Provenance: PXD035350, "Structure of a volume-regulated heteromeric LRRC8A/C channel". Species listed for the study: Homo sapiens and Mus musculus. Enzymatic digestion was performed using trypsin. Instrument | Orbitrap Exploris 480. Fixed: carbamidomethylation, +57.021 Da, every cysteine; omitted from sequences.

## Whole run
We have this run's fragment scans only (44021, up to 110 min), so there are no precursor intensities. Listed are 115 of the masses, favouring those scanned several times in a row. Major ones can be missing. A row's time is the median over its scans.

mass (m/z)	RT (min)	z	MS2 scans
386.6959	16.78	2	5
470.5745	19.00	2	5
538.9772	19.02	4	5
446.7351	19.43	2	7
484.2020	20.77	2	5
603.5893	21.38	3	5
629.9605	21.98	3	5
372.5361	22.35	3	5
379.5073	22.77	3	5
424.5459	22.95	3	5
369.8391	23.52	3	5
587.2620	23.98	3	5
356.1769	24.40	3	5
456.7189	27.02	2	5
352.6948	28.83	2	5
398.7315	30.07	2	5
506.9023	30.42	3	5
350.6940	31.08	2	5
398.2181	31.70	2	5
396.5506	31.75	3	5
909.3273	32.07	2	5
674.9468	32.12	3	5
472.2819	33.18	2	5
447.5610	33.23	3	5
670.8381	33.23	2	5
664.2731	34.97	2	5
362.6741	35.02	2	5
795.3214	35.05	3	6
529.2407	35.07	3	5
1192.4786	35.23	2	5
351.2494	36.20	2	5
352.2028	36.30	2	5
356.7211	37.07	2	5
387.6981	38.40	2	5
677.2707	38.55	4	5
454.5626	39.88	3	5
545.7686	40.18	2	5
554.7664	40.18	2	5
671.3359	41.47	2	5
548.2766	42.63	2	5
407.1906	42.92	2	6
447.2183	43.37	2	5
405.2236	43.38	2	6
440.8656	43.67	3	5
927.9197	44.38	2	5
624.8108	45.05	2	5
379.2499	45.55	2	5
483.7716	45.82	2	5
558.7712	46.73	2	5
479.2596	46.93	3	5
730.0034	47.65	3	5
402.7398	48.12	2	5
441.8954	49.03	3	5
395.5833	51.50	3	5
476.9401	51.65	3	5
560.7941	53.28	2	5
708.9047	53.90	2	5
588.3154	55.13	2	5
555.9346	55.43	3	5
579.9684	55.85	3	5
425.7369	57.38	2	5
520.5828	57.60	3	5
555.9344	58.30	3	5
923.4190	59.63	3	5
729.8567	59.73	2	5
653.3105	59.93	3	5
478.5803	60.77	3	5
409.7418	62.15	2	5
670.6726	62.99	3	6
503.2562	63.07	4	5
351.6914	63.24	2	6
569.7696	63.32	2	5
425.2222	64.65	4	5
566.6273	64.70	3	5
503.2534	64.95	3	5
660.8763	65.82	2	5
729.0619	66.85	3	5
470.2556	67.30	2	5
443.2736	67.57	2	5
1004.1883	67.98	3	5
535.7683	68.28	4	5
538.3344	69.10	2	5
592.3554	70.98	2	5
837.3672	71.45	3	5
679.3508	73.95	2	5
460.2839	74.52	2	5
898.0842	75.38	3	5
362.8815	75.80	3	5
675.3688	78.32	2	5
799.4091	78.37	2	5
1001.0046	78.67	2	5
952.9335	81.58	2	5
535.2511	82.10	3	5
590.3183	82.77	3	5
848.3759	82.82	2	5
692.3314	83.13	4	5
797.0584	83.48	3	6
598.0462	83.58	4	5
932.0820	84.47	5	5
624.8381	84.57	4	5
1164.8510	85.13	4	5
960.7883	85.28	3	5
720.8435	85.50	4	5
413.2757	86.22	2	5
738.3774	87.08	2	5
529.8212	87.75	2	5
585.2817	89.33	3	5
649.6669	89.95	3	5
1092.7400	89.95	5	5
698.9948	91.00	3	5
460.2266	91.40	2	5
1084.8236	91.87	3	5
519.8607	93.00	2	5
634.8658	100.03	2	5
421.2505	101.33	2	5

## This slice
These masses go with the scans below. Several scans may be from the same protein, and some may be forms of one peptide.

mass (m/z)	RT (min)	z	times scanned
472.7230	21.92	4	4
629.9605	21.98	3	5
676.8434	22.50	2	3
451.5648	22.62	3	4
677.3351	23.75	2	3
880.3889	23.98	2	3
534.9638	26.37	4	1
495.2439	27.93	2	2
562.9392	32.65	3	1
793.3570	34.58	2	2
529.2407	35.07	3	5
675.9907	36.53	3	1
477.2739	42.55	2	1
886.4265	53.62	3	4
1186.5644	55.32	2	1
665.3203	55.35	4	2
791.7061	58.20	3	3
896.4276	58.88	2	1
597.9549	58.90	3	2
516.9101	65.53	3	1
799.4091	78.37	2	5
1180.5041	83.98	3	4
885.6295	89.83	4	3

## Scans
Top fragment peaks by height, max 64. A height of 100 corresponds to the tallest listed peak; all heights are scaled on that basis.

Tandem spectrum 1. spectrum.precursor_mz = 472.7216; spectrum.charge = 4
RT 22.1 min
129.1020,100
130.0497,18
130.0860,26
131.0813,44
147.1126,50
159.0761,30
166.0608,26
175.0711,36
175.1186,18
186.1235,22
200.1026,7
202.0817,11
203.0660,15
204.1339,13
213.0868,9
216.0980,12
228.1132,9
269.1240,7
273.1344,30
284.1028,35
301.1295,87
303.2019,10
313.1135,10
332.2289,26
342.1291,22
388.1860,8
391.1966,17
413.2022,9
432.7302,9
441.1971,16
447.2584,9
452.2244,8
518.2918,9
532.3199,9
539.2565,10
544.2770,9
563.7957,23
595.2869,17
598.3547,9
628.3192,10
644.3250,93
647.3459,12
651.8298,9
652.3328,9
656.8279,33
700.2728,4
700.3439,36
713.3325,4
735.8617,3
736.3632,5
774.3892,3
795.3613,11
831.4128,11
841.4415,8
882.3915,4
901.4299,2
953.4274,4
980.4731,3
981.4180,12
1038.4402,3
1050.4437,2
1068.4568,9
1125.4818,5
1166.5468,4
Annotation:
  147.1126 y1
  332.2289 y3
  447.2584 y4
  518.2918 y5
  841.4415 y8
  563.7957 y10(2+)
  628.3192 y11(2+)
  656.8279 y12(2+)
  700.3439 y13(2+)
  735.8617 y14(2+)
  203.0660 b2
  129.1020 y1-H2O
  130.0860 y1-NH3
  313.1135 b3-H2O
  175.0711 a2
  216.0980 internal ASG
  736.3632 y14(2+) M+1
Shortlist:
  DSQSASGEERPPEADGKK, almost certain, 99%

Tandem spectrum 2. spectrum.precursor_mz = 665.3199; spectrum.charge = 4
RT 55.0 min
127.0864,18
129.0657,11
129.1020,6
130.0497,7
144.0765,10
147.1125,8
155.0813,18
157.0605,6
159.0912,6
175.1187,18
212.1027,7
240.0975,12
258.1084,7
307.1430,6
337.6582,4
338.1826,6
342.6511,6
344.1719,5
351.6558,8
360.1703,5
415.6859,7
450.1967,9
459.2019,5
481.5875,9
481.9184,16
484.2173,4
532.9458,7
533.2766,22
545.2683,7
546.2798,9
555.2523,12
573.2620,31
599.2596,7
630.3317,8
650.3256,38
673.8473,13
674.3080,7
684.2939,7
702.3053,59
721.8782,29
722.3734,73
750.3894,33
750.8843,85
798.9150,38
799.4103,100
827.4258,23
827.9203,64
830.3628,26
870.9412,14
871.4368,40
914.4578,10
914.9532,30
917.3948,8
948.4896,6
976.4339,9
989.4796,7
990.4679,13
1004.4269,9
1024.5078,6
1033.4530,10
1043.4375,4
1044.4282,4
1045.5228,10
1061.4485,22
Annotation:
  175.1187 y1
  650.3256 y5
  990.4679 y8
  630.3317 y10(2+)
  673.8473 y11(2+)
  722.3734 y12(2+)
  481.9184 y12(3+)
  750.8843 y13(2+)
  799.4103 y14(2+)
  533.2766 y14(3+)
  827.9203 y15(2+)
  871.4368 y16(2+)
  914.9532 y17(2+)
  573.2620 b5
  702.3053 b6
  351.6558 b6(2+)
  830.3628 b7
  415.6859 b7(2+)
  917.3948 b8
  459.2019 b8(2+)
  1004.4269 b9
  1061.4485 b10
  344.1719 y2-NH3
  484.2173 b4-H2O
  555.2523 b5-H2O
  684.2939 b6-H2O
  342.6511 b6-H2O(2+)
  450.1967 b8-H2O(2+)
  1043.4375 b10-H2O
  1044.4282 b10-NH3
  599.2596 b12-H2O(2+)
  545.2683 a5
  674.3080 a6
  976.4339 a9
  1033.4530 a10
  127.0864 internal GP-CO
  155.0813 internal GP
  212.1027 internal GPG
  240.0975 internal EQ-H2O
  258.1084 internal EQ
  159.0912 imm W
Shortlist:
  ERESAEQSSGPGPSLRPQN(deam)STTWR, highly likely, 95%
  ERESAEQSSGPGPSLRPQ(deam)NSTTWR, less likely, 5%
Too few site-determining ions to place the modification firmly.

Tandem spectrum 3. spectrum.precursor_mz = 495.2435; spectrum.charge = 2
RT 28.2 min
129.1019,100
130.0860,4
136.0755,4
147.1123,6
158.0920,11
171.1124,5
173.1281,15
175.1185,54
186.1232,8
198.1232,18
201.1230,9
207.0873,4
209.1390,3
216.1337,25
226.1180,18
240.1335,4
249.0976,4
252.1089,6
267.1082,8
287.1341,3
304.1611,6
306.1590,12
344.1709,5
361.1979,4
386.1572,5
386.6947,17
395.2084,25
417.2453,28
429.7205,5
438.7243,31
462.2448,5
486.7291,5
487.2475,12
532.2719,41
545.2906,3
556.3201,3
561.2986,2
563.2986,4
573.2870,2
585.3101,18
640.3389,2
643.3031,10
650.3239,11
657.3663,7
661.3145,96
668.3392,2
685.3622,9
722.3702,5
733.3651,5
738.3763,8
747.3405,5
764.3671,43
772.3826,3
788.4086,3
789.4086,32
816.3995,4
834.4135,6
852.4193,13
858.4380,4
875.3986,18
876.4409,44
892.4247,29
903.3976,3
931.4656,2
Annotation:
  175.1185 y1
  361.1979 y2
  462.2448 y3
  650.3239 y5
  764.3671 y6
  892.4247 y7
  226.1180 b2
  158.0920 y1-NH3
  344.1709 y2-NH3
  747.3405 y6-NH3
  875.3986 y7-NH3
  198.1232 a2
  486.7291 prec-NH3(2+)
Shortlist:
  PQNSTTWR, almost certain, 99%

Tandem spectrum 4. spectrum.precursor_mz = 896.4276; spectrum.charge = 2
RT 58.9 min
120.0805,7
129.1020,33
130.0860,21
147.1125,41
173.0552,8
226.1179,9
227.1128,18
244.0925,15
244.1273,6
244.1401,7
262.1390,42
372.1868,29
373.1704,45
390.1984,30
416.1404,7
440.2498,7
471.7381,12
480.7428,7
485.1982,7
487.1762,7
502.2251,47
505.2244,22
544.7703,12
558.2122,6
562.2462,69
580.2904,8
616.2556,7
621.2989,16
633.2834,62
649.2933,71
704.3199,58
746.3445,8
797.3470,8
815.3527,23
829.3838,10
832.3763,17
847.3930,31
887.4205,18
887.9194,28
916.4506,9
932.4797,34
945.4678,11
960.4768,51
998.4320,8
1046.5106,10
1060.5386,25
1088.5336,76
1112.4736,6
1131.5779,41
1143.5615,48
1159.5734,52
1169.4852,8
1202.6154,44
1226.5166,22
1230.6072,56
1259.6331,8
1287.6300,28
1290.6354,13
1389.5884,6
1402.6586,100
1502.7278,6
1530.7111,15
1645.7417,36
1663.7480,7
Annotation:
  147.1125 y1
  262.1390 y2
  390.1984 y3
  505.2244 y4
  562.2462 y5
  633.2834 y6
  704.3199 y7
  832.3763 y8
  945.4678 y9
  1046.5106 y10
  1143.5615 y11
  1290.6354 y12
  244.1401 b2
  502.2251 b4
  649.2933 b5
  746.3445 b6
  847.3930 b7
  960.4768 b8
  480.7428 b8(2+)
  1088.5336 b9
  544.7703 b9(2+)
  1159.5734 b10
  580.2904 b10(2+)
  1230.6072 b11
  1287.6300 b12
  1402.6586 b13
  1530.7111 b14
  1645.7417 b15
  129.1020 y1-H2O
  130.0860 y1-NH3
  244.1273 y2-H2O
  372.1868 y3-H2O
  373.1704 y3-NH3
  616.2556 y6-NH3
  815.3527 y8-NH3
  227.1128 b2-NH3
  485.1982 b4-NH3
  829.3838 b7-H2O
  471.7381 b8-H2O(2+)
  621.2989 a5
  932.4797 a8
  1060.5386 a9
  1131.5779 a10
  1202.6154 a11
  1259.6331 a12
  1502.7278 a14
  887.4205 prec-H2O(2+)
  887.9194 prec-NH3(2+)
  173.0552 internal GD
  244.0925 internal DQ
  416.1404 internal GDQD
  440.2498 internal PTLQ
  120.0805 imm F
Shortlist:
  SREEFPTLQAAGDQDK, almost certain, 99%

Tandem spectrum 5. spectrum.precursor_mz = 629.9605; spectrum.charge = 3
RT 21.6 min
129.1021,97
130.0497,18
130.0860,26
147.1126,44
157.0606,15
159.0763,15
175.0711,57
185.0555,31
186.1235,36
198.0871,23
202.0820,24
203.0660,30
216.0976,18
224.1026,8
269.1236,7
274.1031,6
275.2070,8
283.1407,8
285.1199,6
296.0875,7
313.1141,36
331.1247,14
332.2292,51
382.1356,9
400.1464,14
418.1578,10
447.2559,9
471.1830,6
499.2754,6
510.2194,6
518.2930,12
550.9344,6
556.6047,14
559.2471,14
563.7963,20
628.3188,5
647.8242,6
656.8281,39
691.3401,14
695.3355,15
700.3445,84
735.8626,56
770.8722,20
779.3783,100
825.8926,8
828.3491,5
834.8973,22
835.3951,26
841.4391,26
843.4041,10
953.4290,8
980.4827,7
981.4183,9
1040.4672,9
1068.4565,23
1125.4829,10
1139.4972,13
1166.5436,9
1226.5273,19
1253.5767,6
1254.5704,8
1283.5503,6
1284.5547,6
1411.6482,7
Same neutral mass as scan 1, at another charge and at about the same time. Recurring here: that scan's y4, y5, y8, y10(2+), y11(2+), y12(2+), y13(2+) and y14(2+).
Annotation:
  147.1126 y1
  275.2070 y2
  332.2292 y3
  447.2559 y4
  518.2930 y5
  841.4391 y8
  499.2754 y9(2+)
  563.7963 y10(2+)
  628.3188 y11(2+)
  656.8281 y12(2+)
  700.3445 y13(2+)
  735.8626 y14(2+)
  779.3783 y15(2+)
  843.4041 y16(2+)
  203.0660 b2
  331.1247 b3
  418.1578 b4
  129.1021 y1-H2O
  130.0860 y1-NH3
  647.8242 y12-H2O(2+)
  691.3401 y13-H2O(2+)
  770.8722 y15-NH3(2+)
  834.8973 y16-NH3(2+)
  185.0555 b2-H2O
  313.1141 b3-H2O
  400.1464 b4-H2O
  471.1830 b5-H2O
  175.0711 a2
  159.0763 internal SA
  186.1235 internal GK
  198.0871 internal SQ-H2O
  216.0976 internal SQ
  274.1031 internal SGE
  510.2194 internal PPEAD
  835.3951 y16-NH3(2+) M+1
Shortlist:
  DSQSASGEERPPEADGKK, almost certain, 99%

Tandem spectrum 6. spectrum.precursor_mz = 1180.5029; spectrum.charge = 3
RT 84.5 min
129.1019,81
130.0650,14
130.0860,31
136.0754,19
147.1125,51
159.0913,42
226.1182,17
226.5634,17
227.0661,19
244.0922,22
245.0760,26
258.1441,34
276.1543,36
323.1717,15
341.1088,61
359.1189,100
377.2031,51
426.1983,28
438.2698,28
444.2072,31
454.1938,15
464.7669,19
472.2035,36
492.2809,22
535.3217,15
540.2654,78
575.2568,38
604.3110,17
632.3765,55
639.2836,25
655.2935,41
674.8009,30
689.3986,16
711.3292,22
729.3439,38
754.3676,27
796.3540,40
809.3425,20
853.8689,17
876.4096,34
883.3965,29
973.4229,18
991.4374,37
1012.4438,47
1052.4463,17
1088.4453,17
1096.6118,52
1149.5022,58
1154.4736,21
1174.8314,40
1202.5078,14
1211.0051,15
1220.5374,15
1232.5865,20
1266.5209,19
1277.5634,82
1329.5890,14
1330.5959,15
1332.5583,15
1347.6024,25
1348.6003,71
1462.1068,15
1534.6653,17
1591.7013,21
Annotation:
  147.1125 y1
  276.1543 y2
  377.2031 y3
  540.2654 y4
  655.2935 y5
  754.3676 y6
  883.3965 y7
  1012.4438 y8
  1149.5022 y9
  575.2568 y9(2+)
  1220.5374 y10
  1277.5634 y11
  639.2836 y11(2+)
  1348.6003 y12
  674.8009 y12(2+)
  1534.6653 y13
  1591.7013 y14
  796.3540 y14(2+)
  853.8689 y15(2+)
  1154.4736 y20(2+)
  1211.0051 y21(2+)
  1332.5583 y23(2+)
  245.0760 b2
  359.1189 b3
  472.2035 b4
  729.3439 b6
  876.4096 b7
  991.4374 b8
  1232.5865 b10
  1347.6024 b11
  129.1019 y1-H2O
  130.0860 y1-NH3
  258.1441 y2-H2O
  1088.4453 y19-NH3(2+)
  1202.5078 y21-NH3(2+)
  1266.5209 y22-NH3(2+)
  1462.1068 y25-NH3(2+)
  227.0661 b2-H2O
  341.1088 b3-H2O
  454.1938 b4-H2O
  711.3292 b6-H2O
  973.4229 b8-H2O
  1329.5890 b11-H2O
  1330.5959 b11-NH3
  444.2072 a4
  1174.8314 prec-NH3(3+)
  244.0922 internal DQ
  136.0754 imm Y
  159.0913 imm W
Shortlist:
  EDNLKEFDQLDQENDDGWAGAHEEVDYTEK, almost certain, 99%

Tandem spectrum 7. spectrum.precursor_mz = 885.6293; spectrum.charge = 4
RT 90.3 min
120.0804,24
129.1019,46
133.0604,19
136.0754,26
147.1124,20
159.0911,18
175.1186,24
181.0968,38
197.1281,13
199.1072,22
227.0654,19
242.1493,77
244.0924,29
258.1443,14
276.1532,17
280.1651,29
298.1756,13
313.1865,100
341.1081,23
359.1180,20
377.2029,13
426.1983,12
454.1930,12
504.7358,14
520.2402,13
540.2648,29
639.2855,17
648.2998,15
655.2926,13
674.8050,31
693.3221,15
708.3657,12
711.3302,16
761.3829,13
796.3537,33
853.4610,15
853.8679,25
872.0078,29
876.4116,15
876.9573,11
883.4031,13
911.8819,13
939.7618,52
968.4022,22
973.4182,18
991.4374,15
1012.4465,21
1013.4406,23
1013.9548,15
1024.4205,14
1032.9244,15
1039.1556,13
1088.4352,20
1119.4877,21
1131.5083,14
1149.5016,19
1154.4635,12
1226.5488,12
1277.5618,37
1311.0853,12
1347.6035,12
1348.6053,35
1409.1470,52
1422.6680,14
Same neutral mass as scan 6, at another charge, but 6 min later. Recurring here: scan 6's y9, y11, y11(2+), y12, y12(2+), y14(2+), y15(2+) and y20(2+).
Annotation:
  147.1124 y1
  276.1532 y2
  377.2029 y3
  540.2648 y4
  655.2926 y5
  883.4031 y7
  1012.4465 y8
  1149.5016 y9
  1277.5618 y11
  639.2855 y11(2+)
  1348.6053 y12
  674.8050 y12(2+)
  796.3537 y14(2+)
  853.8679 y15(2+)
  968.4022 y17(2+)
  1032.9244 y18(2+)
  1154.4635 y20(2+)
  359.1180 b3
  876.4116 b7
  991.4374 b8
  1119.4877 b9
  1347.6035 b11
  129.1019 y1-H2O
  258.1443 y2-H2O
  1088.4352 y19-NH3(2+)
  227.0654 b2-H2O
  341.1081 b3-H2O
  454.1930 b4-H2O
  711.3302 b6-H2O
  973.4182 b8-H2O
  244.0924 internal DQ
  520.2402 internal KEFD
  120.0804 imm F
  136.0754 imm Y
  159.0911 imm W
Shortlist:
  EDNLKEFDQLDQENDDGWAGAHEEVDYTEK, almost certain, 99%
Another precursor seems to contribute: IQALPTVPVTEEHVGSGLECPVCKDDYALGER (4+, m/z 885.68): y1 175.1186, b2 242.1493, b3 313.1865, y6 708.3657, y10 1226.5488, y12 1422.6680

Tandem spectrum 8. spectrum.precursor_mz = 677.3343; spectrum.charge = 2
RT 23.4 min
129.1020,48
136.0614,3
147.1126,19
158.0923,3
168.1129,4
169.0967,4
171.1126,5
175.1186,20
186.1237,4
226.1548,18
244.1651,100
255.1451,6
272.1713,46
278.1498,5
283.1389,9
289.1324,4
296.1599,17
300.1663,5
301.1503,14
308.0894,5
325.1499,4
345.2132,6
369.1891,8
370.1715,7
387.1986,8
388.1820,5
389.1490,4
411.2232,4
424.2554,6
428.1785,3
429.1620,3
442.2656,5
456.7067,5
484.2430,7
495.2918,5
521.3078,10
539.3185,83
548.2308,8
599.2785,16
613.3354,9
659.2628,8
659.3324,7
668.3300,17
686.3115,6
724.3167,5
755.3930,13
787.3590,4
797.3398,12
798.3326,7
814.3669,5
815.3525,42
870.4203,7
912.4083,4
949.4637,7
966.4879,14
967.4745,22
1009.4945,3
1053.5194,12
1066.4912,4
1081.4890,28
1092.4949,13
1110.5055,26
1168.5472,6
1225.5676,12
Annotation:
  147.1126 y1
  244.1651 y2
  345.2132 y3
  442.2656 y4
  539.3185 y5
  755.3930 y7
  870.4203 y8
  967.4745 y9
  1168.5472 y11
  1225.5676 y12
  186.1237 b2
  300.1663 b3
  387.1986 b4
  599.2785 b6
  686.3115 b7
  815.3525 b8
  912.4083 b9
  456.7067 b9(2+)
  1110.5055 b11
  129.1020 y1-H2O
  226.1548 y2-H2O
  424.2554 y4-H2O
  521.3078 y5-H2O
  949.4637 y9-H2O
  168.1129 b2-H2O
  169.0967 b2-NH3
  283.1389 b3-NH3
  369.1891 b4-H2O
  370.1715 b4-NH3
  797.3398 b8-H2O
  798.3326 b8-NH3
  1092.4949 b11-H2O
  272.1713 a3
  787.3590 a8
  668.3300 prec-H2O(2+)
  278.1498 internal PPT-H2O
  296.1599 internal PPT
  429.1620 internal PN(deam)SE
Shortlist:
  KGNSPN(deam)SEPPTPK, highly likely, 95%

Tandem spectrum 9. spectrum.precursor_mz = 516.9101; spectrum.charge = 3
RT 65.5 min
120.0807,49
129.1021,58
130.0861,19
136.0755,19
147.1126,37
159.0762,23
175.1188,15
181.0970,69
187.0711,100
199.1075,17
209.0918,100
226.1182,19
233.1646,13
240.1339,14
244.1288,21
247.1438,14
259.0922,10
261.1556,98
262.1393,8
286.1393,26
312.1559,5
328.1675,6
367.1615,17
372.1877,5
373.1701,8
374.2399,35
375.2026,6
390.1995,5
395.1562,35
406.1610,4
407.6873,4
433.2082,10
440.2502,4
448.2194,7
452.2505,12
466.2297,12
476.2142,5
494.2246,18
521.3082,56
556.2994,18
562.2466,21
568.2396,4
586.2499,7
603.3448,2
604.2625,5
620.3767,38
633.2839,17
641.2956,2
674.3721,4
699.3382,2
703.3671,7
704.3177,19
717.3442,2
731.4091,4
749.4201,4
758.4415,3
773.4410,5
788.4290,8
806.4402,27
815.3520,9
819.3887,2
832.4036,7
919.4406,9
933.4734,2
Compared with scan 4, this peptide measures about 243.13 Da lighter. Recurring here: scan 4's y1, y2, y3, y5, y6 and y7. Moved by the same mass: scan 4's b4 to 259.0922 (b2 here), b5 to 406.1610 (b3 here), b7 to 604.2625 (b5 here), b8 to 717.3442 (b6 here).
Annotation:
  147.1126 y1
  262.1393 y2
  390.1995 y3
  562.2466 y5
  633.2839 y6
  704.3177 y7
  259.0922 b2
  406.1610 b3
  604.2625 b5
  717.3442 b6
  129.1021 y1-H2O
  130.0861 y1-NH3
  244.1288 y2-H2O
  372.1877 y3-H2O
  373.1701 y3-NH3
  815.3520 y8-NH3
  407.6873 y8-H2O(2+)
  586.2499 b5-H2O
  699.3382 b6-H2O
  440.2502 internal PTLQ
  120.0807 imm F
Shortlist:
  EEFPTLQAAGDQDK, almost certain, 99%

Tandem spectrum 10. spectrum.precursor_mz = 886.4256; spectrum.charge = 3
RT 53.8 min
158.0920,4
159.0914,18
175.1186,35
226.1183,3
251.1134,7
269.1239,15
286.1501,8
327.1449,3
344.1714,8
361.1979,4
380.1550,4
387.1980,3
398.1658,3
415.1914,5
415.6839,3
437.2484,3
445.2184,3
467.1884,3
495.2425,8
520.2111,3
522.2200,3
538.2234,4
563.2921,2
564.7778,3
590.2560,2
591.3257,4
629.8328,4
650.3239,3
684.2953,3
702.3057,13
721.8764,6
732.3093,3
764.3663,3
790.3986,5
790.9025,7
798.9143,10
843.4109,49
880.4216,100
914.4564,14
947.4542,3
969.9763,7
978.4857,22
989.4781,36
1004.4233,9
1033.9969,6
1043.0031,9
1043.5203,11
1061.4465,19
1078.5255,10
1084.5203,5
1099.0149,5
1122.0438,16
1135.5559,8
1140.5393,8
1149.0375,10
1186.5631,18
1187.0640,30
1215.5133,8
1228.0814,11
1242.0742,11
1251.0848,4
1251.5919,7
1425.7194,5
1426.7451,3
Compared with scan 2, this peptide measures about 1.00 Da lighter. Shared peaks include that scan's b6, b7(2+), b9, b10, y1 and y5. Shifted by that mass, divided by the ion's charge: that scan's y8 to 989.4781, y10(2+) to 629.8328, y12(2+) to 721.8764, y14(2+) to 798.9143, y17(2+) to 914.4564.
Annotation:
  175.1186 y1
  361.1979 y2
  563.2921 y4
  650.3239 y5
  764.3663 y6
  989.4781 y8
  495.2425 y8(2+)
  629.8328 y10(2+)
  721.8764 y12(2+)
  798.9143 y14(2+)
  914.4564 y17(2+)
  978.4857 y18(2+)
  1043.0031 y19(2+)
  1078.5255 y20(2+)
  1122.0438 y21(2+)
  1186.5631 y22(2+)
  843.4109 y23(3+)
  286.1501 b2
  415.1914 b3
  702.3057 b6
  415.6839 b7(2+)
  1004.4233 b9
  1061.4465 b10
  1215.5133 b12
  947.4542 b18(2+)
  1149.0375 b22(2+)
  1242.0742 b23(2+)
  158.0920 y1-NH3
  344.1714 y2-NH3
  445.2184 y3-NH3
  564.7778 y9-NH3(2+)
  1425.7194 y12-NH3
  790.3986 y14-NH3(2+)
  969.9763 y18-NH3(2+)
  1033.9969 y19-H2O(2+)
  269.1239 b2-NH3
  398.1658 b3-NH3
  684.2953 b6-H2O
  522.2200 b10-H2O(2+)
  387.1980 a3
  880.4216 prec-H2O(3+)
  226.1183 internal PQ
  159.0914 imm W
  790.9025 y14-NH3(2+) M+1
  1187.0640 y22(2+) M+1
Shortlist:
  ERESAEQSSGPGPSLRPQNSTTWR, almost certain, 99%

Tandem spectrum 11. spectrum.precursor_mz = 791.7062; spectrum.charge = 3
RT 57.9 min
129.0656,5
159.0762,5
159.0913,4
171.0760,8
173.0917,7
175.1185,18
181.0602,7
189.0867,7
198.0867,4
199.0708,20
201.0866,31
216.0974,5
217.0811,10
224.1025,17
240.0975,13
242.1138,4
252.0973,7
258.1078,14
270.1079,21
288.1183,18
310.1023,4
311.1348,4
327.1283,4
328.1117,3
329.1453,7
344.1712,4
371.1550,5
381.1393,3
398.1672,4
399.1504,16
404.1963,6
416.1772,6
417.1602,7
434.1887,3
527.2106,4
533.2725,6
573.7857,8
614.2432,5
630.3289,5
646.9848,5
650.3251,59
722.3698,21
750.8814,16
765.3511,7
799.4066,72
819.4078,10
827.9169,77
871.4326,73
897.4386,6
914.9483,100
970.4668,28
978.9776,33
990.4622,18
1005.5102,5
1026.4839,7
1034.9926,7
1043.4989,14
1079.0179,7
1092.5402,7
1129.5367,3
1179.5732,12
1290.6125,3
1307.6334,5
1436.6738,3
Compared with scan 2, the neutral mass is about 285.15 Da lighter. Recurring here: scan 2's y8, y10(2+), y12(2+), y13(2+), y14(2+), y15(2+), y16(2+) and y17(2+). Moved by the same mass: that scan's b6 to 417.1602 (b4 here).
Annotation:
  175.1185 y1
  650.3251 y5
  765.3511 y6
  990.4622 y8
  573.7857 y9(2+)
  630.3289 y10(2+)
  722.3698 y12(2+)
  750.8814 y13(2+)
  799.4066 y14(2+)
  827.9169 y15(2+)
  871.4326 y16(2+)
  914.9483 y17(2+)
  978.9776 y18(2+)
  1043.4989 y19(2+)
  1079.0179 y20(2+)
  217.0811 b2
  288.1183 b3
  417.1602 b4
  344.1712 y2-NH3
  1129.5367 y9-NH3
  819.4078 y15-NH3(2+)
  970.4668 y18-NH3(2+)
  1034.9926 y19-NH3(2+)
  199.0708 b2-H2O
  270.1079 b3-H2O
  399.1504 b4-H2O
  527.2106 b5-H2O
  614.2432 b6-H2O
  189.0867 a2
  159.0762 internal SA
  173.0917 internal AE-CO
  198.0867 internal QS-H2O
  201.0866 internal AE
  216.0974 internal QS
  224.1025 internal SGP-H2O
  240.0975 internal EQ-H2O
  242.1138 internal SGP
  258.1078 internal EQ
  311.1348 internal AEQ-H2O
  329.1453 internal AEQ
  416.1772 internal SAEQ
  159.0913 imm W
Shortlist:
  ESAEQSSGPGPSLRPQN(deam)STTWR, almost certain, 99%

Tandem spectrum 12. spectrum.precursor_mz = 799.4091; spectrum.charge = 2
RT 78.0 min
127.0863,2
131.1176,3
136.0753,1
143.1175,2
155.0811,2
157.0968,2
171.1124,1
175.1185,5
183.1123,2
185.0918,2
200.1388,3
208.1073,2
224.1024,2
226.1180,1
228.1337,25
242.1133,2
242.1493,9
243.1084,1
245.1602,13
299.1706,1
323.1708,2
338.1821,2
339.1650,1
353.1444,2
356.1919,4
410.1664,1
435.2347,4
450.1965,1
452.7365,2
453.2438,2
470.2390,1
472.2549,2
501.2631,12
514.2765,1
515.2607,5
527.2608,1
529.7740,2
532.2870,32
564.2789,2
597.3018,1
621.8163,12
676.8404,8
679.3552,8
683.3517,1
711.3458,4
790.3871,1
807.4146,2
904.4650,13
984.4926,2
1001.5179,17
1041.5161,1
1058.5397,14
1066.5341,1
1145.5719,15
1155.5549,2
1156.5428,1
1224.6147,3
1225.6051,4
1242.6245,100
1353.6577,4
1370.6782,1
Annotation:
  175.1185 y1
  338.1821 y2
  435.2347 y3
  532.2870 y4
  679.3552 y5
  807.4146 y6
  904.4650 y7
  452.7365 y7(2+)
  1001.5179 y8
  501.2631 y8(2+)
  1058.5397 y9
  529.7740 y9(2+)
  1145.5719 y10
  1242.6245 y11
  621.8163 y11(2+)
  1370.6782 y12
  228.1337 b3
  356.1919 b4
  453.2438 b5
  597.3018 b7
  1066.5341 b11
  514.2765 y4-H2O
  515.2607 y4-NH3
  790.3871 y6-NH3
  984.4926 y8-NH3
  1041.5161 y9-NH3
  564.2789 y10-H2O(2+)
  1224.6147 y11-H2O
  1225.6051 y11-NH3
  1353.6577 y12-NH3
  676.8404 y12-H2O(2+)
  339.1650 b4-NH3
  200.1388 a3
  127.0863 internal GP-CO
  143.1175 internal GL-CO
  155.0811 internal GP
  157.0968 internal PS-CO
  171.1124 internal GL
  185.0918 internal PS
  224.1024 internal PSG-H2O
  226.1180 internal QP
  242.1133 internal PSG
  242.1493 internal LQ
  299.1706 internal GLQ
  323.1708 internal PPQ
  470.2390 internal PPQF
  136.0753 imm Y
Shortlist:
  GGLQPSGPPQFPPYR, almost certain, 99%

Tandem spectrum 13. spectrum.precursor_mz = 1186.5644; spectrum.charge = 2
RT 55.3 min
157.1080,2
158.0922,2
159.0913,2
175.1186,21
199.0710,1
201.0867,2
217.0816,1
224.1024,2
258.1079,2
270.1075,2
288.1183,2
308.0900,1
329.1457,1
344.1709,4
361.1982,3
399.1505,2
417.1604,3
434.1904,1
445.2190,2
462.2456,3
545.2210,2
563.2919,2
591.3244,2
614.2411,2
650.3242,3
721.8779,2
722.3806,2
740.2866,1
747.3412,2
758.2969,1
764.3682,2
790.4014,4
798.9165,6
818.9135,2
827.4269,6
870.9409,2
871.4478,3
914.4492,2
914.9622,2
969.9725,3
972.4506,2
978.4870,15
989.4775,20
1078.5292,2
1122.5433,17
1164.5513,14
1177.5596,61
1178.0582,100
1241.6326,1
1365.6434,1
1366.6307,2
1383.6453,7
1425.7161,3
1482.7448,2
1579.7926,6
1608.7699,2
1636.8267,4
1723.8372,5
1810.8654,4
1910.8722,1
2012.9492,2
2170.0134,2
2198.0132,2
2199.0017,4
Against scan 11, this peptide measures about 0.98 Da lighter. Recurring here: scan 11's b2, b3, b4, y1 and y5. Moved by the same mass, divided by the ion's charge: scan 11's y6 to 764.3682, y8 to 989.4775, y12(2+) to 721.8779, y14(2+) to 798.9165, y15(2+) to 827.4269.
Annotation:
  175.1186 y1
  361.1982 y2
  462.2456 y3
  563.2919 y4
  650.3242 y5
  764.3682 y6
  989.4775 y8
  721.8779 y12(2+)
  798.9165 y14(2+)
  827.4269 y15(2+)
  870.9409 y16(2+)
  914.4492 y17(2+)
  978.4870 y18(2+)
  1078.5292 y20(2+)
  217.0816 b2
  288.1183 b3
  417.1604 b4
  545.2210 b5
  1383.6453 b14
  1608.7699 b16
  1910.8722 b19
  2198.0132 b21
  157.1080 y1-H2O
  158.0922 y1-NH3
  344.1709 y2-NH3
  445.2190 y3-NH3
  747.3412 y6-NH3
  972.4506 y8-NH3
  1241.6326 y10-NH3
  1425.7161 y12-NH3
  1482.7448 y13-NH3
  1579.7926 y14-NH3
  790.4014 y14-NH3(2+)
  1636.8267 y15-NH3
  818.9135 y15-NH3(2+)
  1723.8372 y16-NH3
  1810.8654 y17-NH3
  969.9725 y18-NH3(2+)
  199.0710 b2-H2O
  270.1075 b3-H2O
  399.1505 b4-H2O
  614.2411 b6-H2O
  758.2969 b8-H2O
  1365.6434 b14-H2O
  1366.6307 b14-NH3
  2170.0134 a21
  1177.5596 prec-H2O(2+)
  1178.0582 prec-NH3(2+)
  201.0867 internal AE
  258.1079 internal EQ
  329.1457 internal AEQ
  159.0913 imm W
  722.3806 y12(2+) M+1
  871.4478 y16(2+) M+1
  2199.0017 b21 M+1
Shortlist:
  ESAEQSSGPGPSLRPQNSTTWR, almost certain, 99%

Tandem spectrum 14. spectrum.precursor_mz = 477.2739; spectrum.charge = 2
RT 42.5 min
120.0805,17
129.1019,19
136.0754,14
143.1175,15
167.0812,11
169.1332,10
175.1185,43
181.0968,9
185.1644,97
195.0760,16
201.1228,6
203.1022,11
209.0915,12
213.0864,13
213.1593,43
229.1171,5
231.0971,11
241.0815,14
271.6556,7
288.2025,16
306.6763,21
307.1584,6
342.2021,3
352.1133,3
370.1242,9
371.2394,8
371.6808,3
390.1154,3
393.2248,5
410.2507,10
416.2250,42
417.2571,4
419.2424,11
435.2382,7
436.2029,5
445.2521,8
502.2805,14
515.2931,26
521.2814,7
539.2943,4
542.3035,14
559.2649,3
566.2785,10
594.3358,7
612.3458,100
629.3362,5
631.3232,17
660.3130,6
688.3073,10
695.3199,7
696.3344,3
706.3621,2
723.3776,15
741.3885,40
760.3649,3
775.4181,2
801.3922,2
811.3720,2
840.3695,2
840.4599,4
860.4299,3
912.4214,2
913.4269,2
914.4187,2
Annotation:
  203.1022 y2
  416.2250 y4
  515.2931 y5
  612.3458 y6
  306.6763 y6(2+)
  741.3885 y7
  840.4599 y8
  213.1593 b2
  342.2021 b3
  594.3358 y6-H2O
  723.3776 y7-H2O
  185.1644 a2
  201.1228 internal VE-CO
  229.1171 internal VE
  410.2507 internal PVGR
Shortlist:
  LVEPVGRPS, almost certain, 99%

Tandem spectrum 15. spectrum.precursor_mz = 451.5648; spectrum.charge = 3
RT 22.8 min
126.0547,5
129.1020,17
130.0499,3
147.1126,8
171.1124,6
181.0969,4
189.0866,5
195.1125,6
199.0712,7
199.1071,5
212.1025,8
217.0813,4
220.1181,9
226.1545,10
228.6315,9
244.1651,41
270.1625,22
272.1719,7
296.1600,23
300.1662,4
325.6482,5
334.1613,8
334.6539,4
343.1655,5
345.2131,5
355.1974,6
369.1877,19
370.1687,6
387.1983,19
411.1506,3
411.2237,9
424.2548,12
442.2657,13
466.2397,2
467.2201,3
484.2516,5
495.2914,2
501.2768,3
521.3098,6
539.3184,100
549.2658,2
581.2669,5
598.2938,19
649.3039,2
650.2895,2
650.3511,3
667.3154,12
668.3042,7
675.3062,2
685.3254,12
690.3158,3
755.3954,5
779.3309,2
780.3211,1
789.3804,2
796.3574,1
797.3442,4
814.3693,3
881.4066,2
Relative to scan 8, the neutral mass is about 0.98 Da lighter. Recurring here: scan 8's b3, b4, y1, y2, y3, y4, y5 and y7. Shifted by that mass: scan 8's b6 to 598.2938, b7 to 685.3254, b8 to 814.3693.
Annotation:
  147.1126 y1
  244.1651 y2
  345.2131 y3
  442.2657 y4
  539.3184 y5
  270.1625 y5(2+)
  755.3954 y7
  300.1662 b3
  387.1983 b4
  484.2516 b5
  598.2938 b6
  685.3254 b7
  343.1655 b7(2+)
  814.3693 b8
  129.1020 y1-H2O
  226.1545 y2-H2O
  424.2548 y4-H2O
  521.3098 y5-H2O
  650.3511 y6-H2O
  369.1877 b4-H2O
  370.1687 b4-NH3
  466.2397 b5-H2O
  467.2201 b5-NH3
  581.2669 b6-NH3
  667.3154 b7-H2O
  668.3042 b7-NH3
  334.1613 b7-H2O(2+)
  334.6539 b7-NH3(2+)
  796.3574 b8-H2O
  797.3442 b8-NH3
  272.1719 a3
  171.1124 internal PT-CO
  181.0969 internal PT-H2O
  189.0866 internal SE-CO
  195.1125 internal PP
  199.0712 internal SE-H2O
  199.1071 internal PT
  212.1025 internal PN
  217.0813 internal SE
  296.1600 internal PPT
Shortlist:
  KGNSPNSEPPTPK, almost certain, 99%

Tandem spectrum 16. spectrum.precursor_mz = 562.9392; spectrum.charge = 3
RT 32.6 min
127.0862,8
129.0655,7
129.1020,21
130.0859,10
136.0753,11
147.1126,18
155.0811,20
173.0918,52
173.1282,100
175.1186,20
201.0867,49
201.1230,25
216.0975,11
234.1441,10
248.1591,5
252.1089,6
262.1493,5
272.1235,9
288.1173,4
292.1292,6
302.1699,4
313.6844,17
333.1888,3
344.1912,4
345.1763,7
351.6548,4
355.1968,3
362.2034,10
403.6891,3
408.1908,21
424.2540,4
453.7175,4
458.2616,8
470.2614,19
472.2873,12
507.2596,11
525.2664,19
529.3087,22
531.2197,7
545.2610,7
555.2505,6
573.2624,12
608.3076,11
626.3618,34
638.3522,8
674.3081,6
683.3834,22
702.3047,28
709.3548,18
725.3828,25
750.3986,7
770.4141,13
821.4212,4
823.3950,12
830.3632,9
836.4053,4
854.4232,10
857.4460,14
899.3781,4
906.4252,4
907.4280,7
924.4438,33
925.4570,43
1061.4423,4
Relative to scan 10, this peptide measures about 970.46 Da lighter. The peaks in common include scan 10's b6, b10 and y1. Moved by the same mass, divided by the ion's charge: that scan's y14(2+) to 313.6844 (y6(2+) here).
Annotation:
  175.1186 y1
  472.2873 y4
  529.3087 y5
  626.3618 y6
  313.6844 y6(2+)
  683.3834 y7
  770.4141 y8
  857.4460 y9
  573.2624 b5
  702.3047 b6
  351.6548 b6(2+)
  830.3632 b7
  1061.4423 b10
  333.1888 y7-H2O(2+)
  555.2505 b5-H2O
  899.3781 b8-H2O
  674.3081 a6
  288.1173 internal ESA
  355.1968 internal GPSL
Shortlist:
  ERESAEQSSGPGPSLR, almost certain, 99%

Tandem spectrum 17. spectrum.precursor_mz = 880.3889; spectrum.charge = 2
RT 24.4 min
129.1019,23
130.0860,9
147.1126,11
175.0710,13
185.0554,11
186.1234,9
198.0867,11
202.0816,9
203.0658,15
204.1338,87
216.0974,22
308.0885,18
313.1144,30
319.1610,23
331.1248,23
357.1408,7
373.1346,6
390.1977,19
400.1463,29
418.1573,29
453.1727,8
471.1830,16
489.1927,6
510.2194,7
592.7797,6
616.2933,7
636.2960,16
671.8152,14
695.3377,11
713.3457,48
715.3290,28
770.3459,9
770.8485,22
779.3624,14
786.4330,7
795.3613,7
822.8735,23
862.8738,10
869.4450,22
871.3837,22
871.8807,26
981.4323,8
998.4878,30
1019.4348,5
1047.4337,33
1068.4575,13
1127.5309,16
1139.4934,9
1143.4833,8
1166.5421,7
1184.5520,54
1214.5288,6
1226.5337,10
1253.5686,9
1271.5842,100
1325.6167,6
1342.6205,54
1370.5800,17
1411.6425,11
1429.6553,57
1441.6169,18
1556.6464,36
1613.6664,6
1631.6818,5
Relative to scan 1, the neutral mass is about 128.09 Da lighter. Recurring here: scan 1's b2 and y1. Moved by the same mass, divided by the ion's charge: that scan's y3 to 204.1338 (y2 here), y4 to 319.1610 (y3 here), y5 to 390.1977 (y4 here), y8 to 713.3457 (y7 here), y12(2+) to 592.7797 (y11(2+) here).
Annotation:
  147.1126 y1
  204.1338 y2
  319.1610 y3
  390.1977 y4
  616.2933 y6
  713.3457 y7
  869.4450 y8
  998.4878 y9
  1127.5309 y10
  1184.5520 y11
  592.7797 y11(2+)
  1271.5842 y12
  636.2960 y12(2+)
  1342.6205 y13
  671.8152 y13(2+)
  1429.6553 y14
  715.3290 y14(2+)
  779.3624 y15(2+)
  822.8735 y16(2+)
  203.0658 b2
  331.1248 b3
  418.1573 b4
  489.1927 b5
  1047.4337 b10
  1370.5800 b13
  1441.6169 b14
  1556.6464 b15
  1613.6664 b16
  129.1019 y1-H2O
  130.0860 y1-NH3
  186.1234 y2-H2O
  695.3377 y7-H2O
  1166.5421 y11-H2O
  1253.5686 y12-H2O
  1411.6425 y14-H2O
  770.8485 y15-NH3(2+)
  185.0554 b2-H2O
  313.1144 b3-H2O
  400.1463 b4-H2O
  471.1830 b5-H2O
  175.0710 a2
  1019.4348 a10
  871.3837 prec-H2O(2+)
  871.8807 prec-NH3(2+)
  198.0867 internal SQ-H2O
  216.0974 internal SQ
  373.1346 internal EADG
  510.2194 internal PPEAD
Shortlist:
  DSQSASGEERPPEADGK, almost certain, 99%

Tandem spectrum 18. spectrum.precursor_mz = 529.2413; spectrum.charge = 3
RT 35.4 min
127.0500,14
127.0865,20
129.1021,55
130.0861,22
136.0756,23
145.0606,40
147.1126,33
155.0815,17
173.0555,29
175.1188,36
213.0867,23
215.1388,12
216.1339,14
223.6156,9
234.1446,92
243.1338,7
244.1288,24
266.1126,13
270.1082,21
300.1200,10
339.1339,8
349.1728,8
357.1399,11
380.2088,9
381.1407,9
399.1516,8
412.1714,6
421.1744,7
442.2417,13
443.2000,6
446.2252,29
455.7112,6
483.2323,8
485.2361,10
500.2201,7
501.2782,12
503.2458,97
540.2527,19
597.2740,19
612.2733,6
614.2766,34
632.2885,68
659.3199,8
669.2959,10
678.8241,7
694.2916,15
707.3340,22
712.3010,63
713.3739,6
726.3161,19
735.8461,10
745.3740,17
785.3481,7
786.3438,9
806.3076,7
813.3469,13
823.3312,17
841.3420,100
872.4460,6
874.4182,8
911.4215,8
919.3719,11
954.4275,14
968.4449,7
Annotation:
  147.1126 y1
  234.1446 y2
  349.1728 y3
  446.2252 y4
  223.6156 y4(2+)
  503.2458 y5
  632.2885 y6
  745.3740 y7
  874.4182 y8
  678.8241 y13(2+)
  707.3340 y14(2+)
  735.8461 y15(2+)
  173.0555 b2
  443.2000 b5
  500.2201 b6
  597.2740 b7
  712.3010 b8
  841.3420 b9
  421.1744 b9(2+)
  954.4275 b10
  129.1021 y1-H2O
  130.0861 y1-NH3
  216.1339 y2-H2O
  485.2361 y5-H2O
  614.2766 y6-H2O
  694.2916 b8-H2O
  823.3312 b9-H2O
  412.1714 b9-H2O(2+)
  145.0606 a2
  813.3469 a9
  127.0865 internal GP-CO
  155.0815 internal GP
  213.0867 internal PD
  215.1388 internal EL-CO
  243.1338 internal EL
  270.1082 internal GPD
  300.1200 internal PDS
  357.1399 internal GPDS
  399.1516 internal GPDE
Shortlist:
  DGGGRGPDELEGPDSK, almost certain, 99%

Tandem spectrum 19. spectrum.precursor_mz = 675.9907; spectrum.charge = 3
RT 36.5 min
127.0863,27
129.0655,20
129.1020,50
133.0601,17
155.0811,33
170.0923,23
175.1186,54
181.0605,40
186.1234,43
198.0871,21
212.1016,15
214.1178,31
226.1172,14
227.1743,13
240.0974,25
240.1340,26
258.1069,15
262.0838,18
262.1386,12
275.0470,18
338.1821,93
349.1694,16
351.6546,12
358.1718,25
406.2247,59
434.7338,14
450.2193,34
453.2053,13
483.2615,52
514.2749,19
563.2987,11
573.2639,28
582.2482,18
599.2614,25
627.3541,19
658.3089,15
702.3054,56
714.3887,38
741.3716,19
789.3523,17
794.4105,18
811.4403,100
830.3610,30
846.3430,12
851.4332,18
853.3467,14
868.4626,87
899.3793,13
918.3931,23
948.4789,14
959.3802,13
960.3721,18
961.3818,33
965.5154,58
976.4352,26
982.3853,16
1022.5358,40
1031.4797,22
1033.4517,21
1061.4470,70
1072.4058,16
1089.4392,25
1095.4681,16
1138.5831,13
Compared with scan 16, the neutral mass is about 339.15 Da heavier. Recurring here: that scan's b5, b6, b6(2+), b7 and b10. Moved by the same mass, divided by the ion's charge: scan 16's y1 to 514.2749 (y4 here), y4 to 811.4403 (y7 here), y5 to 868.4626 (y8 here), y6 to 965.5154 (y9 here), y6(2+) to 483.2615 (y9(2+) here).
Annotation:
  133.0601 y1
  358.1718 y3
  514.2749 y4
  627.3541 y5
  714.3887 y6
  811.4403 y7
  406.2247 y7(2+)
  868.4626 y8
  434.7338 y8(2+)
  965.5154 y9
  483.2615 y9(2+)
  1022.5358 y10
  573.2639 b5
  702.3054 b6
  351.6546 b6(2+)
  830.3610 b7
  1061.4470 b10
  794.4105 y7-NH3
  851.4332 y8-NH3
  899.3793 b8-H2O
  599.2614 b12-H2O(2+)
  1033.4517 a10
  127.0863 internal GP-CO
  155.0811 internal GP
  212.1016 internal GPG
  226.1172 internal PQ
  240.0974 internal EQ-H2O
  258.1069 internal EQ
Shortlist:
  ERESAEQSSGPGPSLRPQN, almost certain, 99%

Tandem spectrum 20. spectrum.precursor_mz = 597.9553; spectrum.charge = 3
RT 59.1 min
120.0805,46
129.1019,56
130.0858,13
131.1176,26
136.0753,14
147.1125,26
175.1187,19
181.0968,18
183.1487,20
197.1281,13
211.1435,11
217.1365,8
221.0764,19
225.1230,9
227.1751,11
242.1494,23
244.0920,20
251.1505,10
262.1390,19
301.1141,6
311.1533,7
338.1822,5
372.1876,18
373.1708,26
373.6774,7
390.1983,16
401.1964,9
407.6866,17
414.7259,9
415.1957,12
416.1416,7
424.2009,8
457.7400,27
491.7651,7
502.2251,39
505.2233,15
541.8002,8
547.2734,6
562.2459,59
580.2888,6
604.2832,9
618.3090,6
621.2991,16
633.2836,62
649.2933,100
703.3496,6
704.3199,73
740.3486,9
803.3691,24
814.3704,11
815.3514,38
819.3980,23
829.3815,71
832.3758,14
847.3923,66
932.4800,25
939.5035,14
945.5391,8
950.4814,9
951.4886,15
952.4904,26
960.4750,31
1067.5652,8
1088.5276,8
The same neutral mass as scan 4, in a different charge state and at about the same time. The peaks in common include that scan's y1, y2, y3, y4, y5, y6, y7 and y8.
Annotation:
  147.1125 y1
  262.1390 y2
  390.1983 y3
  505.2233 y4
  562.2459 y5
  633.2836 y6
  704.3199 y7
  832.3758 y8
  502.2251 b4
  649.2933 b5
  373.6774 b6(2+)
  847.3923 b7
  424.2009 b7(2+)
  960.4750 b8
  1088.5276 b9
  580.2888 b10(2+)
  129.1019 y1-H2O
  130.0858 y1-NH3
  372.1876 y3-H2O
  373.1708 y3-NH3
  814.3704 y8-H2O
  815.3514 y8-NH3
  407.6866 y8-H2O(2+)
  829.3815 b7-H2O
  415.1957 b7-H2O(2+)
  621.2991 a5
  819.3980 a7
  932.4800 a8
  242.1494 internal LQ
  244.0920 internal DQ
  301.1141 internal GDQ
  416.1416 internal GDQD
  120.0805 imm F
Shortlist:
  SREEFPTLQAAGDQDK, almost certain, 99%

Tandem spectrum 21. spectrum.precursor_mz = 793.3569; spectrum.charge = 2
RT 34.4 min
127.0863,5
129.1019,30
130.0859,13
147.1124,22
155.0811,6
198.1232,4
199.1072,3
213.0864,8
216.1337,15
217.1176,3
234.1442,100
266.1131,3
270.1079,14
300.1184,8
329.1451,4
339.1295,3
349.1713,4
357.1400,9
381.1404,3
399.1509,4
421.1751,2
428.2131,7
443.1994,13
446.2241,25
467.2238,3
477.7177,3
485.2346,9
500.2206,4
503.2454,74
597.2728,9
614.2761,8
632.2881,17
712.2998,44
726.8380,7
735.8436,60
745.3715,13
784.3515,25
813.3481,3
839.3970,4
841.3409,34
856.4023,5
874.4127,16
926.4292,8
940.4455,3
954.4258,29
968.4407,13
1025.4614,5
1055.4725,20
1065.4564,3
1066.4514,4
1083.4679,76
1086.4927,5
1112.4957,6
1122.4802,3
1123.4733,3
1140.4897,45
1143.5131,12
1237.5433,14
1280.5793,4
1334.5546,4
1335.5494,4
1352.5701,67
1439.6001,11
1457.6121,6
The same neutral mass as scan 18, in a different charge state. Shared peaks include scan 18's y2, y3, y4, y5, y6, y7, y8 and y15(2+).
Annotation:
  147.1124 y1
  234.1442 y2
  349.1713 y3
  446.2241 y4
  503.2454 y5
  632.2881 y6
  745.3715 y7
  874.4127 y8
  1086.4927 y10
  1143.5131 y11
  735.8436 y15(2+)
  443.1994 b5
  500.2206 b6
  597.2728 b7
  712.2998 b8
  841.3409 b9
  421.1751 b9(2+)
  954.4258 b10
  477.7177 b10(2+)
  1083.4679 b11
  1140.4897 b12
  1237.5433 b13
  1352.5701 b14
  1439.6001 b15
  129.1019 y1-H2O
  130.0859 y1-NH3
  216.1337 y2-H2O
  217.1176 y2-NH3
  428.2131 y4-H2O
  485.2346 y5-H2O
  614.2761 y6-H2O
  856.4023 y8-H2O
  726.8380 y15-H2O(2+)
  1065.4564 b11-H2O
  1066.4514 b11-NH3
  1122.4802 b12-H2O
  1123.4733 b12-NH3
  1334.5546 b14-H2O
  1335.5494 b14-NH3
  813.3481 a9
  926.4292 a10
  1055.4725 a11
  1112.4957 a12
  784.3515 prec-H2O(2+)
  127.0863 internal GP-CO
  155.0811 internal GP
  213.0864 internal PD
  270.1079 internal GPD
  300.1184 internal PDS
  357.1400 internal GPDS
  399.1509 internal GPDE
Shortlist:
  DGGGRGPDELEGPDSK, almost certain, 99%

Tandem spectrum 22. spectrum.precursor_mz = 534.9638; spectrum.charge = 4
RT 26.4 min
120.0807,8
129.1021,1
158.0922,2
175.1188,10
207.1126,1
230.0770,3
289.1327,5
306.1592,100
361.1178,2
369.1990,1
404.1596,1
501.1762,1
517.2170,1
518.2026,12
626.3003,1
Annotation:
  175.1188 y1
  369.1990 y3
  626.3003 y6
  158.0922 y1-NH3
  207.1126 a2
  120.0807 imm F
Shortlist:
  FSDEEDGRDSDEEGAEGHR, about even, 60%

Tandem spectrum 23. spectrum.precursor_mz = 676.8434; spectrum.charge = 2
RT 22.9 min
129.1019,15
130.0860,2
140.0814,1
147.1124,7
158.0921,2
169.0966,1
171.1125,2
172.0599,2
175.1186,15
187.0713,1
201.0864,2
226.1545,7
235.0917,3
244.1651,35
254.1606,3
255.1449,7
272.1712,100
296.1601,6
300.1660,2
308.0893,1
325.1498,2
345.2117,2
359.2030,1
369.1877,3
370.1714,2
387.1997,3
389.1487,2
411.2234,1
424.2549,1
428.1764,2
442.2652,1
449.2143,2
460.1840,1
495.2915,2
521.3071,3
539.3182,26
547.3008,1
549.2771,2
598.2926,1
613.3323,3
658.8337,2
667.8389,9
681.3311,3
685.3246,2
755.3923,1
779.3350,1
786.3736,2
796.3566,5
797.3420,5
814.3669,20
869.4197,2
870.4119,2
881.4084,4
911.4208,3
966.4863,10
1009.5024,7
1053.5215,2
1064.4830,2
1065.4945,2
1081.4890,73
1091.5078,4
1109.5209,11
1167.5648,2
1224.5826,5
The same neutral mass as scan 15, at another charge and at about the same time. Shared peaks include that scan's b7, b8, y1, y2, y3, y4, y5 and y7.
Annotation:
  147.1124 y1
  244.1651 y2
  345.2117 y3
  442.2652 y4
  539.3182 y5
  755.3923 y7
  966.4863 y9
  1053.5215 y10
  1167.5648 y11
  1224.5826 y12
  300.1660 b3
  387.1997 b4
  598.2926 b6
  685.3246 b7
  814.3669 b8
  911.4208 b9
  1109.5209 b11
  129.1019 y1-H2O
  130.0860 y1-NH3
  226.1545 y2-H2O
  424.2549 y4-H2O
  521.3071 y5-H2O
  169.0966 b2-NH3
  369.1877 b4-H2O
  370.1714 b4-NH3
  796.3566 b8-H2O
  797.3420 b8-NH3
  1091.5078 b11-H2O
  272.1712 a3
  359.2030 a4
  786.3736 a8
  667.8389 prec-H2O(2+)
  296.1601 internal PPT
  428.1764 internal PNSE
Shortlist:
  KGNSPNSEPPTPK, almost certain, 99%

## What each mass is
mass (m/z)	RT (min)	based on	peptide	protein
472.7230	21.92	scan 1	DSQSASGEERPPEADGKK	PRRC2A
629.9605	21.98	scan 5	DSQSASGEERPPEADGKK	PRRC2A
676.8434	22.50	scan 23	KGNSPNSEPPTPK	PRRC2A
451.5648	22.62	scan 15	KGNSPNSEPPTPK	PRRC2A
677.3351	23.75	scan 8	KGNSPN(deam)SEPPTPK	PRRC2A
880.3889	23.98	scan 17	DSQSASGEERPPEADGK	PRRC2A
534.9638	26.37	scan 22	FSDEEDGRDSDEEGAEGHR (uncertain)	PRRC2A, if the peptide is right
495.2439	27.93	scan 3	PQNSTTWR	PRRC2A
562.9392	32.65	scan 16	ERESAEQSSGPGPSLR	PRRC2A
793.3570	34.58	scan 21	DGGGRGPDELEGPDSK	PRRC2A
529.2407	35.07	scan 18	DGGGRGPDELEGPDSK	PRRC2A
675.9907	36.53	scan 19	ERESAEQSSGPGPSLRPQN	PRRC2A
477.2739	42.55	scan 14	LVEPVGRPS	PRRC2A
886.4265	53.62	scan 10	ERESAEQSSGPGPSLRPQNSTTWR	PRRC2A
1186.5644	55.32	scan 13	ESAEQSSGPGPSLRPQNSTTWR	PRRC2A
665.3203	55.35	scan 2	ERESAEQSSGPGPSLRPQN(deam)STTWR (site uncertain)	PRRC2A
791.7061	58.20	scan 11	ESAEQSSGPGPSLRPQN(deam)STTWR	PRRC2A
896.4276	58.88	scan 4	SREEFPTLQAAGDQDK	PRRC2A
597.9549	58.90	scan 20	SREEFPTLQAAGDQDK	PRRC2A
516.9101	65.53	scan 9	EEFPTLQAAGDQDK	PRRC2A
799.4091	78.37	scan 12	GGLQPSGPPQFPPYR	PRRC2A
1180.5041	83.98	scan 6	EDNLKEFDQLDQENDDGWAGAHEEVDYTEK	PRRC2A
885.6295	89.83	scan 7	EDNLKEFDQLDQENDDGWAGAHEEVDYTEK	PRRC2A

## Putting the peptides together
- Scans 1, 2, 3, 4, 5, 6, 7, 8, 9, 10, 11, 12, 13, 14, 15, 16, 17, 18, 19, 20, 21 and 23: 14 peptides of Protein PRRC2A (PRRC2A, P48634). These scans cover residues 166-181, 185-224, 233-247, 297-305, 309-338 and 360-389 of its 2157 residues. Scan 22 may belong here too.